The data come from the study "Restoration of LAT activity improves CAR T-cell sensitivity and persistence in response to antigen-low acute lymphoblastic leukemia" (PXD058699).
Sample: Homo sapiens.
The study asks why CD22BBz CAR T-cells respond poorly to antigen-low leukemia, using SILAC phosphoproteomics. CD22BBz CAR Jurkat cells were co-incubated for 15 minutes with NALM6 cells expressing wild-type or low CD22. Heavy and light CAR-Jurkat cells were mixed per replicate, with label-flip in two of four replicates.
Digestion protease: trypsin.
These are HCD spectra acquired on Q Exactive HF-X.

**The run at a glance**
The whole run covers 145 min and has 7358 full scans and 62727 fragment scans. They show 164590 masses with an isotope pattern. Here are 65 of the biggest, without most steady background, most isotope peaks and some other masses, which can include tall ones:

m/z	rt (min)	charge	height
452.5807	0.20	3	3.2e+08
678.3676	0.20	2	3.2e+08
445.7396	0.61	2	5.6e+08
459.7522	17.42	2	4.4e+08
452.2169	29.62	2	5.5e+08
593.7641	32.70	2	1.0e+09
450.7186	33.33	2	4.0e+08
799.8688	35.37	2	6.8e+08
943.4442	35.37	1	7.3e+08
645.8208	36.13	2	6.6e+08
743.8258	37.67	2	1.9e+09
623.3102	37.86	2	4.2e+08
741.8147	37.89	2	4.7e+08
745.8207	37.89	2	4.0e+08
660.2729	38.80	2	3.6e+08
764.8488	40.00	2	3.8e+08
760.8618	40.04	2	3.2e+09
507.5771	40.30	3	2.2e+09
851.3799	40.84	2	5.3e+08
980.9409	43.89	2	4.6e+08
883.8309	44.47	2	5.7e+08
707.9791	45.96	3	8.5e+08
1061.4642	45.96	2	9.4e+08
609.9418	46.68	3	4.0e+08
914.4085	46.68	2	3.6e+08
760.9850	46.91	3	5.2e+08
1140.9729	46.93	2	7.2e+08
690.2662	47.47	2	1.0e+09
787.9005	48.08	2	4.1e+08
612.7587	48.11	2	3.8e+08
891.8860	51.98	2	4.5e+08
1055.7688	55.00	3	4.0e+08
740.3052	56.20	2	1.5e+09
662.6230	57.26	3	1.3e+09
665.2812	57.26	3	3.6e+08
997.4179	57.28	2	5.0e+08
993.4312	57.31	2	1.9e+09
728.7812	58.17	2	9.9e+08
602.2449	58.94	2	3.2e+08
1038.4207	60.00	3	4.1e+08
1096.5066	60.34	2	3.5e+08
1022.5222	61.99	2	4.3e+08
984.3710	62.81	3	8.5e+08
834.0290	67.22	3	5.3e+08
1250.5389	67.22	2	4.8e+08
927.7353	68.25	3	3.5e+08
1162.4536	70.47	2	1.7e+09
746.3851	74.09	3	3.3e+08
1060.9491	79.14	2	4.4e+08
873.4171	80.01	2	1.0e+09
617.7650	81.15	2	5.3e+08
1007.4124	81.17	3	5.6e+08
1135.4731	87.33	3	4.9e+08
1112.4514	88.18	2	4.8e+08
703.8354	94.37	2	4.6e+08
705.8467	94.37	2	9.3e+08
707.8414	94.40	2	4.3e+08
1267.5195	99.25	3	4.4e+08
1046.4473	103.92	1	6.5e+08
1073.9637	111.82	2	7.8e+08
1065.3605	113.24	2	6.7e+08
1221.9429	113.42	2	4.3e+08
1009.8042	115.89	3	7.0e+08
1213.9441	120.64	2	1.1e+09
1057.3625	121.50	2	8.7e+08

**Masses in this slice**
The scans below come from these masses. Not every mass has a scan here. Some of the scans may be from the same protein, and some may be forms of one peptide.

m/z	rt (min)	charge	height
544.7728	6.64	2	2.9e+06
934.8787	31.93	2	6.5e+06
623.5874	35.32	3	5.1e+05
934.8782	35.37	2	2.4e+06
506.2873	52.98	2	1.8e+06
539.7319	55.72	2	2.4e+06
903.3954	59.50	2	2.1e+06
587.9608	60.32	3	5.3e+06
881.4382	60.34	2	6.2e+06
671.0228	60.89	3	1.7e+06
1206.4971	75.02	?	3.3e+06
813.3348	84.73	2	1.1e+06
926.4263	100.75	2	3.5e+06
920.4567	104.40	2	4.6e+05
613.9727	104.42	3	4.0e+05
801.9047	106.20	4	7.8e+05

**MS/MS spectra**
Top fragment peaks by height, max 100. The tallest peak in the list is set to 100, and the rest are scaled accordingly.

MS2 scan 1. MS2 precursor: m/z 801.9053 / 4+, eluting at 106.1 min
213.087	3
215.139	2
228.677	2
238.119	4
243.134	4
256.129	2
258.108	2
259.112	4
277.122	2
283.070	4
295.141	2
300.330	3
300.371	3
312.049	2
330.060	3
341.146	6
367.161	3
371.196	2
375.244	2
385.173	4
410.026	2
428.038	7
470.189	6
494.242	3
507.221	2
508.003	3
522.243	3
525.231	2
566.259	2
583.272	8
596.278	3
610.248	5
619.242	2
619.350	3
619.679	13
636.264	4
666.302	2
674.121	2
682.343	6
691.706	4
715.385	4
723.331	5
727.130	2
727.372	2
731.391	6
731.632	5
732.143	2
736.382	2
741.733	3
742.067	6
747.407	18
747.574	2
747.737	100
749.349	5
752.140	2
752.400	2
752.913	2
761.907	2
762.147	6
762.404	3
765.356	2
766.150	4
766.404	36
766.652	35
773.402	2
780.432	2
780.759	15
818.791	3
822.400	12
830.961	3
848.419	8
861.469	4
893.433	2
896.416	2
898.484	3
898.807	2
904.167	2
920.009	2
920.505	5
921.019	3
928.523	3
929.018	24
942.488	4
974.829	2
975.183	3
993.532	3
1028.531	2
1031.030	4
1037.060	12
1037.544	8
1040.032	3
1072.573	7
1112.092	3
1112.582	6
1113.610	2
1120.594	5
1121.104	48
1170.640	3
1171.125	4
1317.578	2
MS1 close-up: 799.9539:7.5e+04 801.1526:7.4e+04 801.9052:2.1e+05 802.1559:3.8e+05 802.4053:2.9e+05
Likeliest peptide: TT[+79.9663]PDQELVPASEPVWER[+6.0201]PWSVEEIR[+6.0201]R[+6.0201]
How sure: 70%
Next best: T[+79.9663]TPDQELVPASEPVWER[+6.0201]PWSVEEIR[+6.0201]R[+6.0201] (prob. 20%)
Protein: WASH complex subunit 2C (WASHC2C, Q9Y4E1)
Interpreted peaks under the best match: y18(3+) 747.737; y18(2+) 1121.104; y14(2+) 929.018; y19(3+) 780.759; y14(3+) 619.679; y16(2+) 1037.060; internal PDQEL 583.272; y17(2+) 1072.573; y24(4+) 731.391; internal PDQ 341.146; y18-17(2+) 1112.582; internal PDQELV 682.343; internal PDQE 470.189; y14-17(2+) 920.505; internal PASE 385.173; b2 283.070; internal PAS-18 238.119; y23(3+) 942.488; y17(3+) 715.385; y16(3+) 691.706; y21(3+) 861.469; internal EL 243.134; internal PD 213.087; y15(2+) 993.532; y19(2+) 1170.640; y12(2+) 830.961; y18-18(2+) 1112.092; y22(3+) 904.167; b5-98 525.231; y14-18(2+) 920.009; y24(3+) 974.829; y16-17(2+) 1028.531; internal QEL 371.196; internal QE 258.108; y3(2+) 228.677; internal PAS 256.129; internal EL-28 215.139

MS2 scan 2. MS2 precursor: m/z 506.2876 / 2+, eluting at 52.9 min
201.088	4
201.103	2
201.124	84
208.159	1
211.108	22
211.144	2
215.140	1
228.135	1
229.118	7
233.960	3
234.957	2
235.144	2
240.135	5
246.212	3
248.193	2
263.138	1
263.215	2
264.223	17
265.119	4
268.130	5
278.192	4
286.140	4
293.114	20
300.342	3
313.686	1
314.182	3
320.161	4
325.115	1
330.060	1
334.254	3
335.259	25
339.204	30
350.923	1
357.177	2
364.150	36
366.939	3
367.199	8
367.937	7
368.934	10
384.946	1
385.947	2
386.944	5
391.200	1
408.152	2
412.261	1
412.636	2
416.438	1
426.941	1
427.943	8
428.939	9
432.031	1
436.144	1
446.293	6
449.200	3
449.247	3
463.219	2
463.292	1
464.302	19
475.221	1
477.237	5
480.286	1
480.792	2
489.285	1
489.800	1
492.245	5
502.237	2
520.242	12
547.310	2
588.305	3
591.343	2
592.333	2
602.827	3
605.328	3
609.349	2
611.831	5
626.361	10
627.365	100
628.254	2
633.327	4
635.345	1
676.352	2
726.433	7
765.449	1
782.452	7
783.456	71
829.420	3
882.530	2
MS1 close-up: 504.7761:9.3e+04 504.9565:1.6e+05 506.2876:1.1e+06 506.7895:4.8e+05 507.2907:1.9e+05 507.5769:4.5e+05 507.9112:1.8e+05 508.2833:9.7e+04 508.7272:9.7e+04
Likeliest peptide: EVGVYEALK[+4.0251]
How sure: 99%
Protein: Malate dehydrogenase, cytoplasmic (MDH1, P40925)
Interpreted peaks: y5 627.365; a2 201.124; y7 783.456; internal YEA 364.150; y3 335.259; b2-18 211.108; internal YE 293.114; y4 464.302; y2 264.223; b4-18 367.199; b2 229.118; y6 726.433; y4-18 446.293; b3-18 268.130; internal YEAL 477.237; b3 286.140; internal GVY 320.161; internal EA 201.088; internal YE-28 265.119; y2-18 246.212; internal GVYE 449.200; y8 882.530; internal VYEA 463.219; internal VY-28 235.144; y5-18 609.349; internal VY 263.138; y7-18 765.449

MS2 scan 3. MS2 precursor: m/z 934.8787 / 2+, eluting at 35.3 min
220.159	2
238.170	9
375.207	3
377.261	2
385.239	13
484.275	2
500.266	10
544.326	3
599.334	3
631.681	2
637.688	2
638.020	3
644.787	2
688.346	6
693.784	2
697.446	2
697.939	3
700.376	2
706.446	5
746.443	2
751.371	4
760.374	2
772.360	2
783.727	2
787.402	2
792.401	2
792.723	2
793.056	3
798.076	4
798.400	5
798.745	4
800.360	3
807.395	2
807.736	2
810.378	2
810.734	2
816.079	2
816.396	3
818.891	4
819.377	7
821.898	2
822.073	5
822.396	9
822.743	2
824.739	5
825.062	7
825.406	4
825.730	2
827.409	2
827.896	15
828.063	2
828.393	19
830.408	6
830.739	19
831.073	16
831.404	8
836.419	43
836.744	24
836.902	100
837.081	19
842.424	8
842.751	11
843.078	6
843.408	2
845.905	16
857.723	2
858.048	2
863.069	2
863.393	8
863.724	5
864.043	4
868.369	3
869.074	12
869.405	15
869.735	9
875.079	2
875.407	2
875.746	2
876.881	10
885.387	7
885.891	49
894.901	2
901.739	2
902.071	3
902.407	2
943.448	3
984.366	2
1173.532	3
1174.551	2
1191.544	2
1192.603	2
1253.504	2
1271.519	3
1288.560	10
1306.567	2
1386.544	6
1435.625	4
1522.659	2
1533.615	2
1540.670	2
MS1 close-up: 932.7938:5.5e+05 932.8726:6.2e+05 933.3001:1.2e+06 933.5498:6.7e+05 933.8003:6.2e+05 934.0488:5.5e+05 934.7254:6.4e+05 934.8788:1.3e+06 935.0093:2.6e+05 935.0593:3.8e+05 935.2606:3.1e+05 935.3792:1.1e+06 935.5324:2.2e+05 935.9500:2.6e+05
Likeliest peptide: GNGS[+79.9663]GGS[+79.9663]R[+6.0201]ENSTVDFSK[+4.0251]
How sure: 95%
Next best: GNGS[+79.9663]GGSR[+6.0201]ENS[+79.9663]TVDFSK[+4.0251] (prob. 5%)
Protein: Isoform 8 of Sodium bicarbonate cotransporter 3 (SLC4A7, Q9Y6M7-8) (or a close relative)
Interpreted peaks under the best match: precursor-98(2+) 885.891; y3 385.239; y4 500.266; y2 238.170; y13-98(2+) 688.346; b14-98 1386.544; y15-98(2+) 800.360; y5 599.334; b13-98 1271.519; y2-18 220.159; b15-98 1533.615; y6 700.376; b10-98 984.366

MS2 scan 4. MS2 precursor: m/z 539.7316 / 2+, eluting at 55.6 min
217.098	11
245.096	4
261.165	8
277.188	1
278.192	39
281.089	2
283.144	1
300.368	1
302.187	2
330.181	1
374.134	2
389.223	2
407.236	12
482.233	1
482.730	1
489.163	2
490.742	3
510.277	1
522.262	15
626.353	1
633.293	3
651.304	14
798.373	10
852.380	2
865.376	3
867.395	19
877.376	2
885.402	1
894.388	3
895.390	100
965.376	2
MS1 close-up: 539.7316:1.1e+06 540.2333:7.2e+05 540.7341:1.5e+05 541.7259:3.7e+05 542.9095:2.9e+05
Likeliest peptide: IS[+79.9663]FEDEPR[+6.0201]
How sure: 99%
Protein: Isoform 8 of Sodium bicarbonate cotransporter 3 (SLC4A7, Q9Y6M7-8) (or a close relative)
Interpreted peaks: y2 278.192; y7-98 867.395; y4 522.262; y5 651.304; y3 407.236; y6 798.373; y2-17 261.165; y5-18 633.293; precursor-98(2+) 490.742; b2 281.089; y7 965.376; y3-18 389.223; b3-98 330.181

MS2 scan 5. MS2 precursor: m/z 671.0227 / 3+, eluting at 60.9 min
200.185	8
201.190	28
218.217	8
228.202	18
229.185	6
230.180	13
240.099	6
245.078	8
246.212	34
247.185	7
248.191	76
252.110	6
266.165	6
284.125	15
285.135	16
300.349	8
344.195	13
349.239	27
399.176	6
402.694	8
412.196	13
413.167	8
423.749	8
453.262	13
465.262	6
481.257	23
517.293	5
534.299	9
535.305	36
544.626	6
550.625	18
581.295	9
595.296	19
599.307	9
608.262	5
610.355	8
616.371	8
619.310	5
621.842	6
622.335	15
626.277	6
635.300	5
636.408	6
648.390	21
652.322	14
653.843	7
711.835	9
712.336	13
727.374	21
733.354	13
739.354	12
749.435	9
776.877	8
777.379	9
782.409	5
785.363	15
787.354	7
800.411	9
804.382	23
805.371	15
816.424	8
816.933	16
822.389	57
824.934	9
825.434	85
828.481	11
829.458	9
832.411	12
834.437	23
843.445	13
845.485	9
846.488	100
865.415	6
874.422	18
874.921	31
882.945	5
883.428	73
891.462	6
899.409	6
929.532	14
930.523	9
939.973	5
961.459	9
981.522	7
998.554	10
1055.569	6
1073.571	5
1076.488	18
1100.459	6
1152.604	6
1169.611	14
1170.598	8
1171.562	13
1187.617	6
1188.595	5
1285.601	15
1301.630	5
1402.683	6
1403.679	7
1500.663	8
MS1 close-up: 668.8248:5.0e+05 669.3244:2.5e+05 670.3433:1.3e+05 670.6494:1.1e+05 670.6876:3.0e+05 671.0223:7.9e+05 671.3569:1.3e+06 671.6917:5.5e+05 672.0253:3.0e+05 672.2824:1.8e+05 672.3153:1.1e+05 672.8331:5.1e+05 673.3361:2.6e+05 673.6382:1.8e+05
Likeliest peptide: K[+4.0251]IPVFHNGST[+79.9663]PTLGETPK[+4.0251]
How sure: 70%
Next best: K[+4.0251]IPVFHNGS[+79.9663]TPTLGETPK[+4.0251] (prob. 25%)
Protein: Isoform 8 of Sodium bicarbonate cotransporter 3 (SLC4A7, Q9Y6M7-8) (or a close relative)
Interpreted peaks under the best match: y8 846.488; y2 248.191; y16(2+) 883.428; y5 535.305; b2 246.212; y16-17(2+) 874.921; y3 349.239; y16-98(2+) 834.437; internal PVFH 481.257; y6 648.390; y16-18(2+) 874.422; b2-18 228.202; internal FH 285.135; y14(2+) 785.363; y12 1285.601; internal PVFHNG 652.322; y9-98 929.532; y11 1171.562; y2-18 230.180; internal PVF 344.195; y13(2+) M+1 712.336; y8-18 828.481; y13(2+) 711.835; internal PTLGET 599.307; y8-17 829.458; y7 749.435; b10-98(2+) 534.299; a2 218.217; y8(2+) 423.749; y9-98(2+) 465.262; b2-17 229.185; internal HN 252.110; internal FHN 399.176; y12-98 1187.617; y5-18 517.293; y17(2+) 939.973; y11-98 1073.571

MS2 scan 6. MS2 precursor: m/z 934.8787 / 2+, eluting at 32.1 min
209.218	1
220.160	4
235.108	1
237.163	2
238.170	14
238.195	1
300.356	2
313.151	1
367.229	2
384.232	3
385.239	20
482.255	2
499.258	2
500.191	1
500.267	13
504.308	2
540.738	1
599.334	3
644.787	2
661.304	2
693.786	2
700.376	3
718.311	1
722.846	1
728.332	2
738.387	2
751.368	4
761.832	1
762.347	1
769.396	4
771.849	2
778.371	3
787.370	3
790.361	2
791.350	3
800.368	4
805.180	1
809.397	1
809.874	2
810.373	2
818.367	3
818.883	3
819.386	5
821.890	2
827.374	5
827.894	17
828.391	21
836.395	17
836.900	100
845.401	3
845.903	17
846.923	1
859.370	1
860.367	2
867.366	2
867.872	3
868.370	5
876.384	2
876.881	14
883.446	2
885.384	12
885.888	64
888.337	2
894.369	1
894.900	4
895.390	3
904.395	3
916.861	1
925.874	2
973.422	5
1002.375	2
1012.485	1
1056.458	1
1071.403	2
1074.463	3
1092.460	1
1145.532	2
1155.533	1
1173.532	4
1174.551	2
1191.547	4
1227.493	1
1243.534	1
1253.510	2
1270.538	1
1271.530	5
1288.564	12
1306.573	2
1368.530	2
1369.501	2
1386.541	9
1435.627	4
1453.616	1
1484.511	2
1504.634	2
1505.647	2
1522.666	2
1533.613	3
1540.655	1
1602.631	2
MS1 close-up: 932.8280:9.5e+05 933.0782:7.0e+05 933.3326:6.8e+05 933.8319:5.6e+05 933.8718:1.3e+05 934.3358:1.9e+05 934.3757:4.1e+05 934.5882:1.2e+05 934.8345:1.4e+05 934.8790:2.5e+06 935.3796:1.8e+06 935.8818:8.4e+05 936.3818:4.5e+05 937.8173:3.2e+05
Same precursor as scan 3, but 3 min earlier. A modification may sit on another residue here, which would move the fragments between the two sites. Recurring here: scan 3's y2, y3, y4, y5 and y6.
Likeliest peptide: GNGSGGS[+79.9663]R[+6.0201]ENS[+79.9663]TVDFSK[+4.0251]
How sure: 75%
Next best: GNGS[+79.9663]GGSR[+6.0201]ENS[+79.9663]TVDFSK[+4.0251] (prob. 25%)
Protein: Isoform 8 of Sodium bicarbonate cotransporter 3 (SLC4A7, Q9Y6M7-8) (or a close relative)
Interpreted peaks under the best match: precursor-98(2+) 885.888; y3 385.239; y2 238.170; y4 500.267; b14-98 1386.541; b13-98 1271.530; y7-98 769.396; y2-18 220.160; y15-98(2+) 800.368; b10-98 904.395; b15-98 1533.613; y6 700.376; y5 599.334; y4-18 482.255; b11-98 1071.403; b13 1369.501; b9-98 790.361; b10 1002.375; precursor-18(2+) 925.874; b9 888.337; y13-98(2+) 728.332; y14-98(2+) 771.849; y3-18 367.229; b8-98 661.304; y8-98 883.446; b14 1484.511; y9-98 1012.485; y9-18 1092.460

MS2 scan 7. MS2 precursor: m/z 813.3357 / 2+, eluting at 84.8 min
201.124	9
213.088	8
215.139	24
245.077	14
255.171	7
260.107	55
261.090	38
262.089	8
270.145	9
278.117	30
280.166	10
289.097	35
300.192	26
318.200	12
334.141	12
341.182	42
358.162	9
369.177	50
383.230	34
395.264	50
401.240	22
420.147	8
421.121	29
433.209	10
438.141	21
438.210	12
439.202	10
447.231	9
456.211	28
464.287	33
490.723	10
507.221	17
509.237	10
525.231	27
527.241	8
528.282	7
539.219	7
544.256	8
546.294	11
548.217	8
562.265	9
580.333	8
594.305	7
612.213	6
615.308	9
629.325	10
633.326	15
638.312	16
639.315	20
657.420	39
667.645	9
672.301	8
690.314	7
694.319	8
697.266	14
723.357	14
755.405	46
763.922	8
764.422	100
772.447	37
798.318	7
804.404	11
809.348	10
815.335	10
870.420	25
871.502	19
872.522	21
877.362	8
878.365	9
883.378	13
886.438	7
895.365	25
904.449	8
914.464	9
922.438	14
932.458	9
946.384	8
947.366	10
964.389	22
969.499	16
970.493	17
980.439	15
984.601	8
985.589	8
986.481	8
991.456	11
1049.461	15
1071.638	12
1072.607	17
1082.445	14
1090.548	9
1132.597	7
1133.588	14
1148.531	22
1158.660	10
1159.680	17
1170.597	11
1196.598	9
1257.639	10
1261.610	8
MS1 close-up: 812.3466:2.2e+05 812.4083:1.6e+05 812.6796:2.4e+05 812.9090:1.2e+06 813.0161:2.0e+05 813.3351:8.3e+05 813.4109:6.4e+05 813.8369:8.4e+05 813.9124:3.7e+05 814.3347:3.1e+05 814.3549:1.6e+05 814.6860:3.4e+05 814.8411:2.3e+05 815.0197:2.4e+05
Likeliest peptide: SVITYS[+79.9663]PTTGTC[+57.0215]QM
How sure: 98%
Protein: Centromere protein R (ITGB3BP, Q13352)
Interpreted peaks: y2-18 260.107; y2-17 261.090; b4-18 383.230; y2 278.117; y3-17 421.121; b3 300.192; y8 895.365; b4 401.240; y9-98 964.389; b6-98 633.326; y6 697.266; b5-18 546.294; b11-98 1090.548; y8-18 877.362; y7 798.318

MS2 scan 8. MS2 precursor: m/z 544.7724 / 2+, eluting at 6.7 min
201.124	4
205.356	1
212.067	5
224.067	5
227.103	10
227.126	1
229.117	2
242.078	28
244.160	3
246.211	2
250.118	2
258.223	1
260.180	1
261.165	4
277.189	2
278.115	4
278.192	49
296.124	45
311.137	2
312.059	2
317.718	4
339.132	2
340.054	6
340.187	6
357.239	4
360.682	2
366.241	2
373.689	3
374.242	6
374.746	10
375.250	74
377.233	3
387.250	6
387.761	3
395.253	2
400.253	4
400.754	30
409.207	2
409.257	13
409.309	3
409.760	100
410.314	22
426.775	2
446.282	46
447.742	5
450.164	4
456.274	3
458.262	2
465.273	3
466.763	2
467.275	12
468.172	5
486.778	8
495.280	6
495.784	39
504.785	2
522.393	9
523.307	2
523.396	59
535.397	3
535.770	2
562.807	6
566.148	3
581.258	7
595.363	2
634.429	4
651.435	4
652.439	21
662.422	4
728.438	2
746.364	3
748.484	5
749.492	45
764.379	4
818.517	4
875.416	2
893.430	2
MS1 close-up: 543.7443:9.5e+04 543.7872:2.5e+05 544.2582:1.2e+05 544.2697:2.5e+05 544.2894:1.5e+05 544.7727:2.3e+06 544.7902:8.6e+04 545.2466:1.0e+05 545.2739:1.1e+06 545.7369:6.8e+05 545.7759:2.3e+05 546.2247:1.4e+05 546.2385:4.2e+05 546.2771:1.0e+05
Likeliest peptide: GDS[+79.9663]PELK[+4.0251]PR[+6.0201]
How sure: 99%
Protein: Disabled homolog 2-interacting protein (DAB2IP, Q5VWQ8)
Interpreted peaks: y7-98(2+) 409.760; y6(2+) 375.250; y4 523.396; y2 278.192; y6 749.492; precursor-98(2+) 495.784; b3-98 242.078; y3 410.314; y5 652.439; y8-98(2+) 467.275; internal PE 227.103; b6-98 581.258; b3 340.054; internal PEL 340.187; b5-98 468.172; y7-98 818.517; y2-17 261.165; y5-18(2+) 317.718; y5-18 634.429; b5 566.148; b4-98 339.132; y6-18(2+) 366.241; internal LK[+4.0251] 246.211; a3 312.059; precursor-18(2+) 535.770; y2-18 260.180

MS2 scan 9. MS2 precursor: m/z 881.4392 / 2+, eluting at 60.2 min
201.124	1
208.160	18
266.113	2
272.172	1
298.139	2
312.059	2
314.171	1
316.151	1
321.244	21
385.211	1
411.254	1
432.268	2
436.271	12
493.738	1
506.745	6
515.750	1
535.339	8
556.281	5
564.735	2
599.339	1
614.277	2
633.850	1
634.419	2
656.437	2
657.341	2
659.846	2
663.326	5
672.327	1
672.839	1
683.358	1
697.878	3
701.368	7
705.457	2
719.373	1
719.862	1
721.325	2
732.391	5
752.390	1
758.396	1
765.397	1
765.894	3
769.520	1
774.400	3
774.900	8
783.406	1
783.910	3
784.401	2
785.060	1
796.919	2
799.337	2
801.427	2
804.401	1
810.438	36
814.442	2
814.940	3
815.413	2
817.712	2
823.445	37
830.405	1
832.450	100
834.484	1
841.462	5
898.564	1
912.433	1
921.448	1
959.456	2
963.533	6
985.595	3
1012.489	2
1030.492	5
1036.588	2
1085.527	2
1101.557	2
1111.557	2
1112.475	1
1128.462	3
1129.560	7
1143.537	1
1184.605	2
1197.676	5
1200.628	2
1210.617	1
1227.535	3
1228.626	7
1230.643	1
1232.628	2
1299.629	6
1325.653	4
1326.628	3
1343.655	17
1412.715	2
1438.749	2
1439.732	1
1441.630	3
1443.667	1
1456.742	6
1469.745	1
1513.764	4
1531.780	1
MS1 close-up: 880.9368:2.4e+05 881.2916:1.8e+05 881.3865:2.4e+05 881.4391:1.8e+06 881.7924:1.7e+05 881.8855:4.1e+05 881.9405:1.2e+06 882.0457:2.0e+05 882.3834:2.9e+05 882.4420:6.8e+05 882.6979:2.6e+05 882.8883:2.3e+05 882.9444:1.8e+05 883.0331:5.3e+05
Likeliest peptide: VTS[+79.9663]R[+6.0201]GPDEEAVVDLGK[+4.0251]
How sure: 98%
Protein: Isoform 8 of Sodium bicarbonate cotransporter 3 (SLC4A7, Q9Y6M7-8)
Interpreted peaks: precursor-98(2+) 832.450; y3 321.244; y2 208.160; b13-98 1343.655; y4 436.271; y5 535.339; b12-98 1228.626; b11-98 1129.560; b7-98 701.368; b14-98 1456.742; y9 963.533; y14-98(2+) 732.391; b10-98 1030.492; b15-98 1513.764; b13 1441.630; b12 1326.628; y13(2+) 697.878; b10 1128.462; b11 1227.535; y12 1232.628; b10(2+) 564.735; y7 705.457; y6 634.419; b7 799.337; b9-98 959.456; b11(2+) 614.277; b13(2+) 721.325; b4-98 432.268; b8-98 830.405; b2 201.124; b13-98(2+) 672.327; internal AVVD 385.211; b10-98(2+) 515.750; y8 834.484; internal VVD 314.171

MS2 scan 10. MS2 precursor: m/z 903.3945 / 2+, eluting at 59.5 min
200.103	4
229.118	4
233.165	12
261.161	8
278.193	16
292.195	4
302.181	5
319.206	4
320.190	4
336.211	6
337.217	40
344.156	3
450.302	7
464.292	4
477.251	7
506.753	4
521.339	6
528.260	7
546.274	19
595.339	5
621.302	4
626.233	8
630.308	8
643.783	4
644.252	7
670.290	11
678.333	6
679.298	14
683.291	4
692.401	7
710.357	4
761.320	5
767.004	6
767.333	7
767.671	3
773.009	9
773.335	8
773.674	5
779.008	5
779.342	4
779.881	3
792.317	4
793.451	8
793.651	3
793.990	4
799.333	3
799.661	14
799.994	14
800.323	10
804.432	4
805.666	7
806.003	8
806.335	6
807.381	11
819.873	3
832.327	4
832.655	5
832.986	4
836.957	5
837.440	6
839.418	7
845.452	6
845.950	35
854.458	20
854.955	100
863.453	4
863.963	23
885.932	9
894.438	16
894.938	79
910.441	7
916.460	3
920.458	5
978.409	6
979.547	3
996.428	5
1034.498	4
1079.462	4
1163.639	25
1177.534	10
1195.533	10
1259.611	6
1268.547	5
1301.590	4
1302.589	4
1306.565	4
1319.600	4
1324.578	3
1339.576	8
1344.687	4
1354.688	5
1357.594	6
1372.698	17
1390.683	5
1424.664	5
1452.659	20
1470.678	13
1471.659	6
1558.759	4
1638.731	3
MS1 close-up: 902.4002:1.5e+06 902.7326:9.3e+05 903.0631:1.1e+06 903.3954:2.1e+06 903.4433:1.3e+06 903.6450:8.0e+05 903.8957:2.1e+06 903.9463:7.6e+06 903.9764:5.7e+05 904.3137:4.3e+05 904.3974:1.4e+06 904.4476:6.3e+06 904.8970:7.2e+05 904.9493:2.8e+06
Likeliest peptide: LAAQES[+79.9663]SEAEDMSVPR[+6.0201]
How sure: 75%
Next best: LAAQESS[+79.9663]EAEDMSVPR[+6.0201] (prob. 15%)
Protein: WASH complex subunit 2C (WASHC2C, Q9Y4E1)
Interpreted peaks under the best match: y13-98 1452.659; y2 278.193; y11-98 1195.533; y2-17 261.161; y8 910.441; y7 839.418; y5 595.339; y6 710.357; y4 464.292; y12-98 1324.578

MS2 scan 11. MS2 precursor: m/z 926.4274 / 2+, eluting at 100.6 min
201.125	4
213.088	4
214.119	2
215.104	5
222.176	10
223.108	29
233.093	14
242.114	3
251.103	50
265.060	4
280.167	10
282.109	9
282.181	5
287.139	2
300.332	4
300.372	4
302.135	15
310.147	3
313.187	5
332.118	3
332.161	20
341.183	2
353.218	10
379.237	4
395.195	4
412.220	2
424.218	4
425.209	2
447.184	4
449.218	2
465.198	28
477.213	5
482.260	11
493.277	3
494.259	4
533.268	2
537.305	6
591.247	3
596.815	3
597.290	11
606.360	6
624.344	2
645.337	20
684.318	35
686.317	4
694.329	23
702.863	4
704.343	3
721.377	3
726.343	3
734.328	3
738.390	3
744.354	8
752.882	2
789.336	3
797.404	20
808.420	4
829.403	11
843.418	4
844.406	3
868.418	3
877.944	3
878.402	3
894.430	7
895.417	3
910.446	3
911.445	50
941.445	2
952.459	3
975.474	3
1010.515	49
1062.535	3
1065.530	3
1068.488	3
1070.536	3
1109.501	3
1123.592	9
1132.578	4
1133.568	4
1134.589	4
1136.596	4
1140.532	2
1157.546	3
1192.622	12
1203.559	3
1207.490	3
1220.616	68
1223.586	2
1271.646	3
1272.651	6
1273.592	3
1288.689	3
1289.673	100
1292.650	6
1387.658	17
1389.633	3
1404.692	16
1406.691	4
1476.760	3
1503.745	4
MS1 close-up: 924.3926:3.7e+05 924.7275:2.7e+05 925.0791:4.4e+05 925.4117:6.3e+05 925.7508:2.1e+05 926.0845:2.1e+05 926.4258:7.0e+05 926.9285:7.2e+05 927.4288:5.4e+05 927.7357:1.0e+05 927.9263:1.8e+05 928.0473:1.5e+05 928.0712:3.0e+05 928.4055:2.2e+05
Likeliest peptide: YSVDPS[+79.9663]IVNISDEMAK[+4.0251]
How sure: 99%
Protein: Isoform 8 of Sodium bicarbonate cotransporter 3 (SLC4A7, Q9Y6M7-8) (or a close relative)
Interpreted peaks: y12-98 1289.673; b2 251.103; y8 911.445; y9 1010.515; y6 684.318; a2 223.108; b4 465.198; y12(2+) 694.329; y7 797.404; y12-98(2+) 645.337; b3-18 332.161; y12 1387.658; y13-98 1404.692; internal SVD 302.135; b2-18 233.093; y11-98 1192.622; y5 597.290; y4 482.260; y3 353.218; y2 222.176; y10 1123.592; b7-98 744.354; y8-17 894.430; internal VD 215.104; internal PS[+79.9663]IV 477.213; internal DP 213.088; b8-98 843.418; internal PS[+79.9663] 265.060; b4-18 447.184; y14-98 1503.745; y13-98(2+) 702.863; internal IS 201.125; internal PS[+79.9663]IVNI 704.343; y11-98(2+) 596.815; b10-98 1070.536; internal VN 214.119

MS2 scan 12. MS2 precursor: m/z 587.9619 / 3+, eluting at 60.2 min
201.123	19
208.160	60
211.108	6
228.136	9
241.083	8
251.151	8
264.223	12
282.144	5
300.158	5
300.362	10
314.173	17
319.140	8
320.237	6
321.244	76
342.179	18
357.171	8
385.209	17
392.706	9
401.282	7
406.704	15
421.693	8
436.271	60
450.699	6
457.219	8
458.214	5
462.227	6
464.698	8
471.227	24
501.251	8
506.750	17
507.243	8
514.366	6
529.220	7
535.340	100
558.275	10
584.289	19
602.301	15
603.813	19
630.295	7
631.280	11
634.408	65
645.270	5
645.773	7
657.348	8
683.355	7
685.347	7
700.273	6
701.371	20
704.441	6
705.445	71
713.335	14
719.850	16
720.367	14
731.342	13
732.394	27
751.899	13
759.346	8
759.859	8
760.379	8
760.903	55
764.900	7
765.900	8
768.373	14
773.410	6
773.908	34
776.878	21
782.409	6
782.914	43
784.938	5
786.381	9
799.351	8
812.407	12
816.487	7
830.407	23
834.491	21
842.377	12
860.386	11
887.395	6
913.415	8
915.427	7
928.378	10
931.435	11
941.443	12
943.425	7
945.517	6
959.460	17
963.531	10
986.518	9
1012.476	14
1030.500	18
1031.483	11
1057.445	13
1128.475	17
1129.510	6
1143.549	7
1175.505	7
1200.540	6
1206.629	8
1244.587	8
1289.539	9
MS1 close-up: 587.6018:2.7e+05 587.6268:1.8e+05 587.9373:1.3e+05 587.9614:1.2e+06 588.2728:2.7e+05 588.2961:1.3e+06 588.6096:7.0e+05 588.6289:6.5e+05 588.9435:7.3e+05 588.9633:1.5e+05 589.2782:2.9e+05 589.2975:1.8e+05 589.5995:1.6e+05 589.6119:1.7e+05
The same neutral mass as scan 9, at another charge and at about the same time. The peaks in common include that scan's y2, y3, y4, y5, y6, y7, y8 and y9.
Likeliest peptide: VTS[+79.9663]R[+6.0201]GPDEEAVVDLGK[+4.0251]
How sure: 98%
Protein: Isoform 8 of Sodium bicarbonate cotransporter 3 (SLC4A7, Q9Y6M7-8)
Interpreted peaks: y5 535.340; y3 321.244; y7 705.445; y6 634.408; y4 436.271; y2 208.160; y15-98(2+) 782.914; y14-98(2+) 732.394; b8-98 830.407; y8 834.491; b7-98 701.371; b2 201.123; b10-98 1030.500; b10 1128.475; b9-98 959.460; internal AVVD 385.209; internal VVD 314.173; b9 1057.445; y9 963.531; b8 928.378; b8(2+) 464.698; b7 799.351; b9(2+) 529.220; y8-18 816.487; y9-18 945.517; internal EAV-18 282.144; internal EAV 300.158

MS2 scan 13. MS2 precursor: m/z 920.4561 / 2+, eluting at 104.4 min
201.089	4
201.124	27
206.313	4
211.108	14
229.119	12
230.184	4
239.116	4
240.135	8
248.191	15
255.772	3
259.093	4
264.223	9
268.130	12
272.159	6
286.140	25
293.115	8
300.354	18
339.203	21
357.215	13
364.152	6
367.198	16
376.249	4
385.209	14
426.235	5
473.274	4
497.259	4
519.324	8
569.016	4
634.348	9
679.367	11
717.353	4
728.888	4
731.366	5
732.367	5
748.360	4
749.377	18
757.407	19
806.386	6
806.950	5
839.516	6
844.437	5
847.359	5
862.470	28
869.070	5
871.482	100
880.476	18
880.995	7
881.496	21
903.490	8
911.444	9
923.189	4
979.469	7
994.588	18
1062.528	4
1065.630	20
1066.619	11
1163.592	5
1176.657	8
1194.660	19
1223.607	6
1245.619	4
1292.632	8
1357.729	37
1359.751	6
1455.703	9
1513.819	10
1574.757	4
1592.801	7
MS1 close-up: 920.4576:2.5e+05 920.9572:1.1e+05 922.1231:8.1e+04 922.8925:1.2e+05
Relative to scan 2, the neutral mass is about 828.34 Da heavier. Shared peaks include scan 2's b2, b3 and y2. Shifted by that mass: scan 2's y3 to 1163.592 (y9 here), y4 to 1292.632 (y10 here), y5 to 1455.703 (y11 here).
Likeliest peptide: EVGVYEALK[+4.0251]DDS[+79.9663]WLK[+4.0251]
How sure: 99%
Protein: Malate dehydrogenase, cytoplasmic (MDH1, P40925)
Interpreted peaks: precursor-98(2+) 871.482; y11-98 1357.729; a2 201.124; b3 286.140; y7-98 881.496; y9-98 1065.630; y13-98(2+) 757.407; y10-98 1194.660; y6-98 749.377; y8-98 994.588; b4-18 367.198; b2-18 211.108; b4 385.209; a4 357.215; b2 229.119; b3-18 268.130; y11-98(2+) 679.367; y13-98 1513.819; y5-98 634.348; y11 1455.703; precursor-18(2+) 911.444; y2 264.223; y10 1292.632; internal YE 293.115; y4-98 519.324; y7 979.469; internal YEA 364.152; y13(2+) 806.386; b11 1223.607; y14-98(2+) 806.950; y6 847.359; y9 1163.592; y12-98(2+) 728.888; internal EA 201.089; b7 748.360

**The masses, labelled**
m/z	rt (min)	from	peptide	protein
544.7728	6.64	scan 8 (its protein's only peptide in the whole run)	GDS[+79.9663]PELK[+4.0251]PR[+6.0201]	DAB2IP (rests on one peptide)
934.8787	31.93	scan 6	GNGSGGS[+79.9663]R[+6.0201]ENS[+79.9663]TVDFSK[+4.0251] (site uncertain)	SLC4A7 (or a close relative)
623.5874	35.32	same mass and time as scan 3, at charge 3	GNGS[+79.9663]GGS[+79.9663]R[+6.0201]ENSTVDFSK[+4.0251] (site uncertain)	SLC4A7 (or a close relative)
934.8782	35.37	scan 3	GNGS[+79.9663]GGS[+79.9663]R[+6.0201]ENSTVDFSK[+4.0251] (site uncertain)	SLC4A7 (or a close relative)
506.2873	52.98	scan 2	EVGVYEALK[+4.0251]	MDH1
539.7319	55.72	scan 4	IS[+79.9663]FEDEPR[+6.0201]	SLC4A7 (or a close relative)
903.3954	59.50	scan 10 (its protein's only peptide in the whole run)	LAAQES[+79.9663]SEAEDMSVPR[+6.0201] (site uncertain)	WASHC2C (rests on one peptide)
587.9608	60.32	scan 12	VTS[+79.9663]R[+6.0201]GPDEEAVVDLGK[+4.0251]	SLC4A7
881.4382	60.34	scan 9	VTS[+79.9663]R[+6.0201]GPDEEAVVDLGK[+4.0251]	SLC4A7
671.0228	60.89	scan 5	K[+4.0251]IPVFHNGST[+79.9663]PTLGETPK[+4.0251] (site uncertain)	SLC4A7 (or a close relative)
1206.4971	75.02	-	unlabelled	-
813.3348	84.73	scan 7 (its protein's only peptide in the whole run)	SVITYS[+79.9663]PTTGTC[+57.0215]QM	ITGB3BP (rests on one peptide)
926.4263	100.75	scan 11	YSVDPS[+79.9663]IVNISDEMAK[+4.0251]	SLC4A7 (or a close relative)
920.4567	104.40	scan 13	EVGVYEALK[+4.0251]DDS[+79.9663]WLK[+4.0251]	MDH1
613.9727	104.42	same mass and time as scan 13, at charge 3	EVGVYEALK[+4.0251]DDS[+79.9663]WLK[+4.0251]	MDH1
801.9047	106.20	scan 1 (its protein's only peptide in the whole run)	TT[+79.9663]PDQELVPASEPVWER[+6.0201]PWSVEEIR[+6.0201]R[+6.0201] (site uncertain)	WASHC2C (rests on one peptide)

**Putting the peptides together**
- Scans 1 and 10: 2 peptides of WASH complex subunit 2C (WASHC2C, Q9Y4E1). These scans cover residues 5-30 and 1048-1063 of its 1341 residues.
- Scans 2 and 13: 2 peptides of Malate dehydrogenase, cytoplasmic (MDH1, P40925). These scans cover residues 206-220 of its 334 residues.
- Scans 3, 4, 5, 6, 9, 11 and 12: 5 peptides of Isoform 8 of Sodium bicarbonate cotransporter 3 (SLC4A7, Q9Y6M7-8). These scans cover residues 17-32, 393-409, 544-561, 1183-1198 and 1229-1236 of its 1246 residues. 4 of the peptides could also come from a close relative.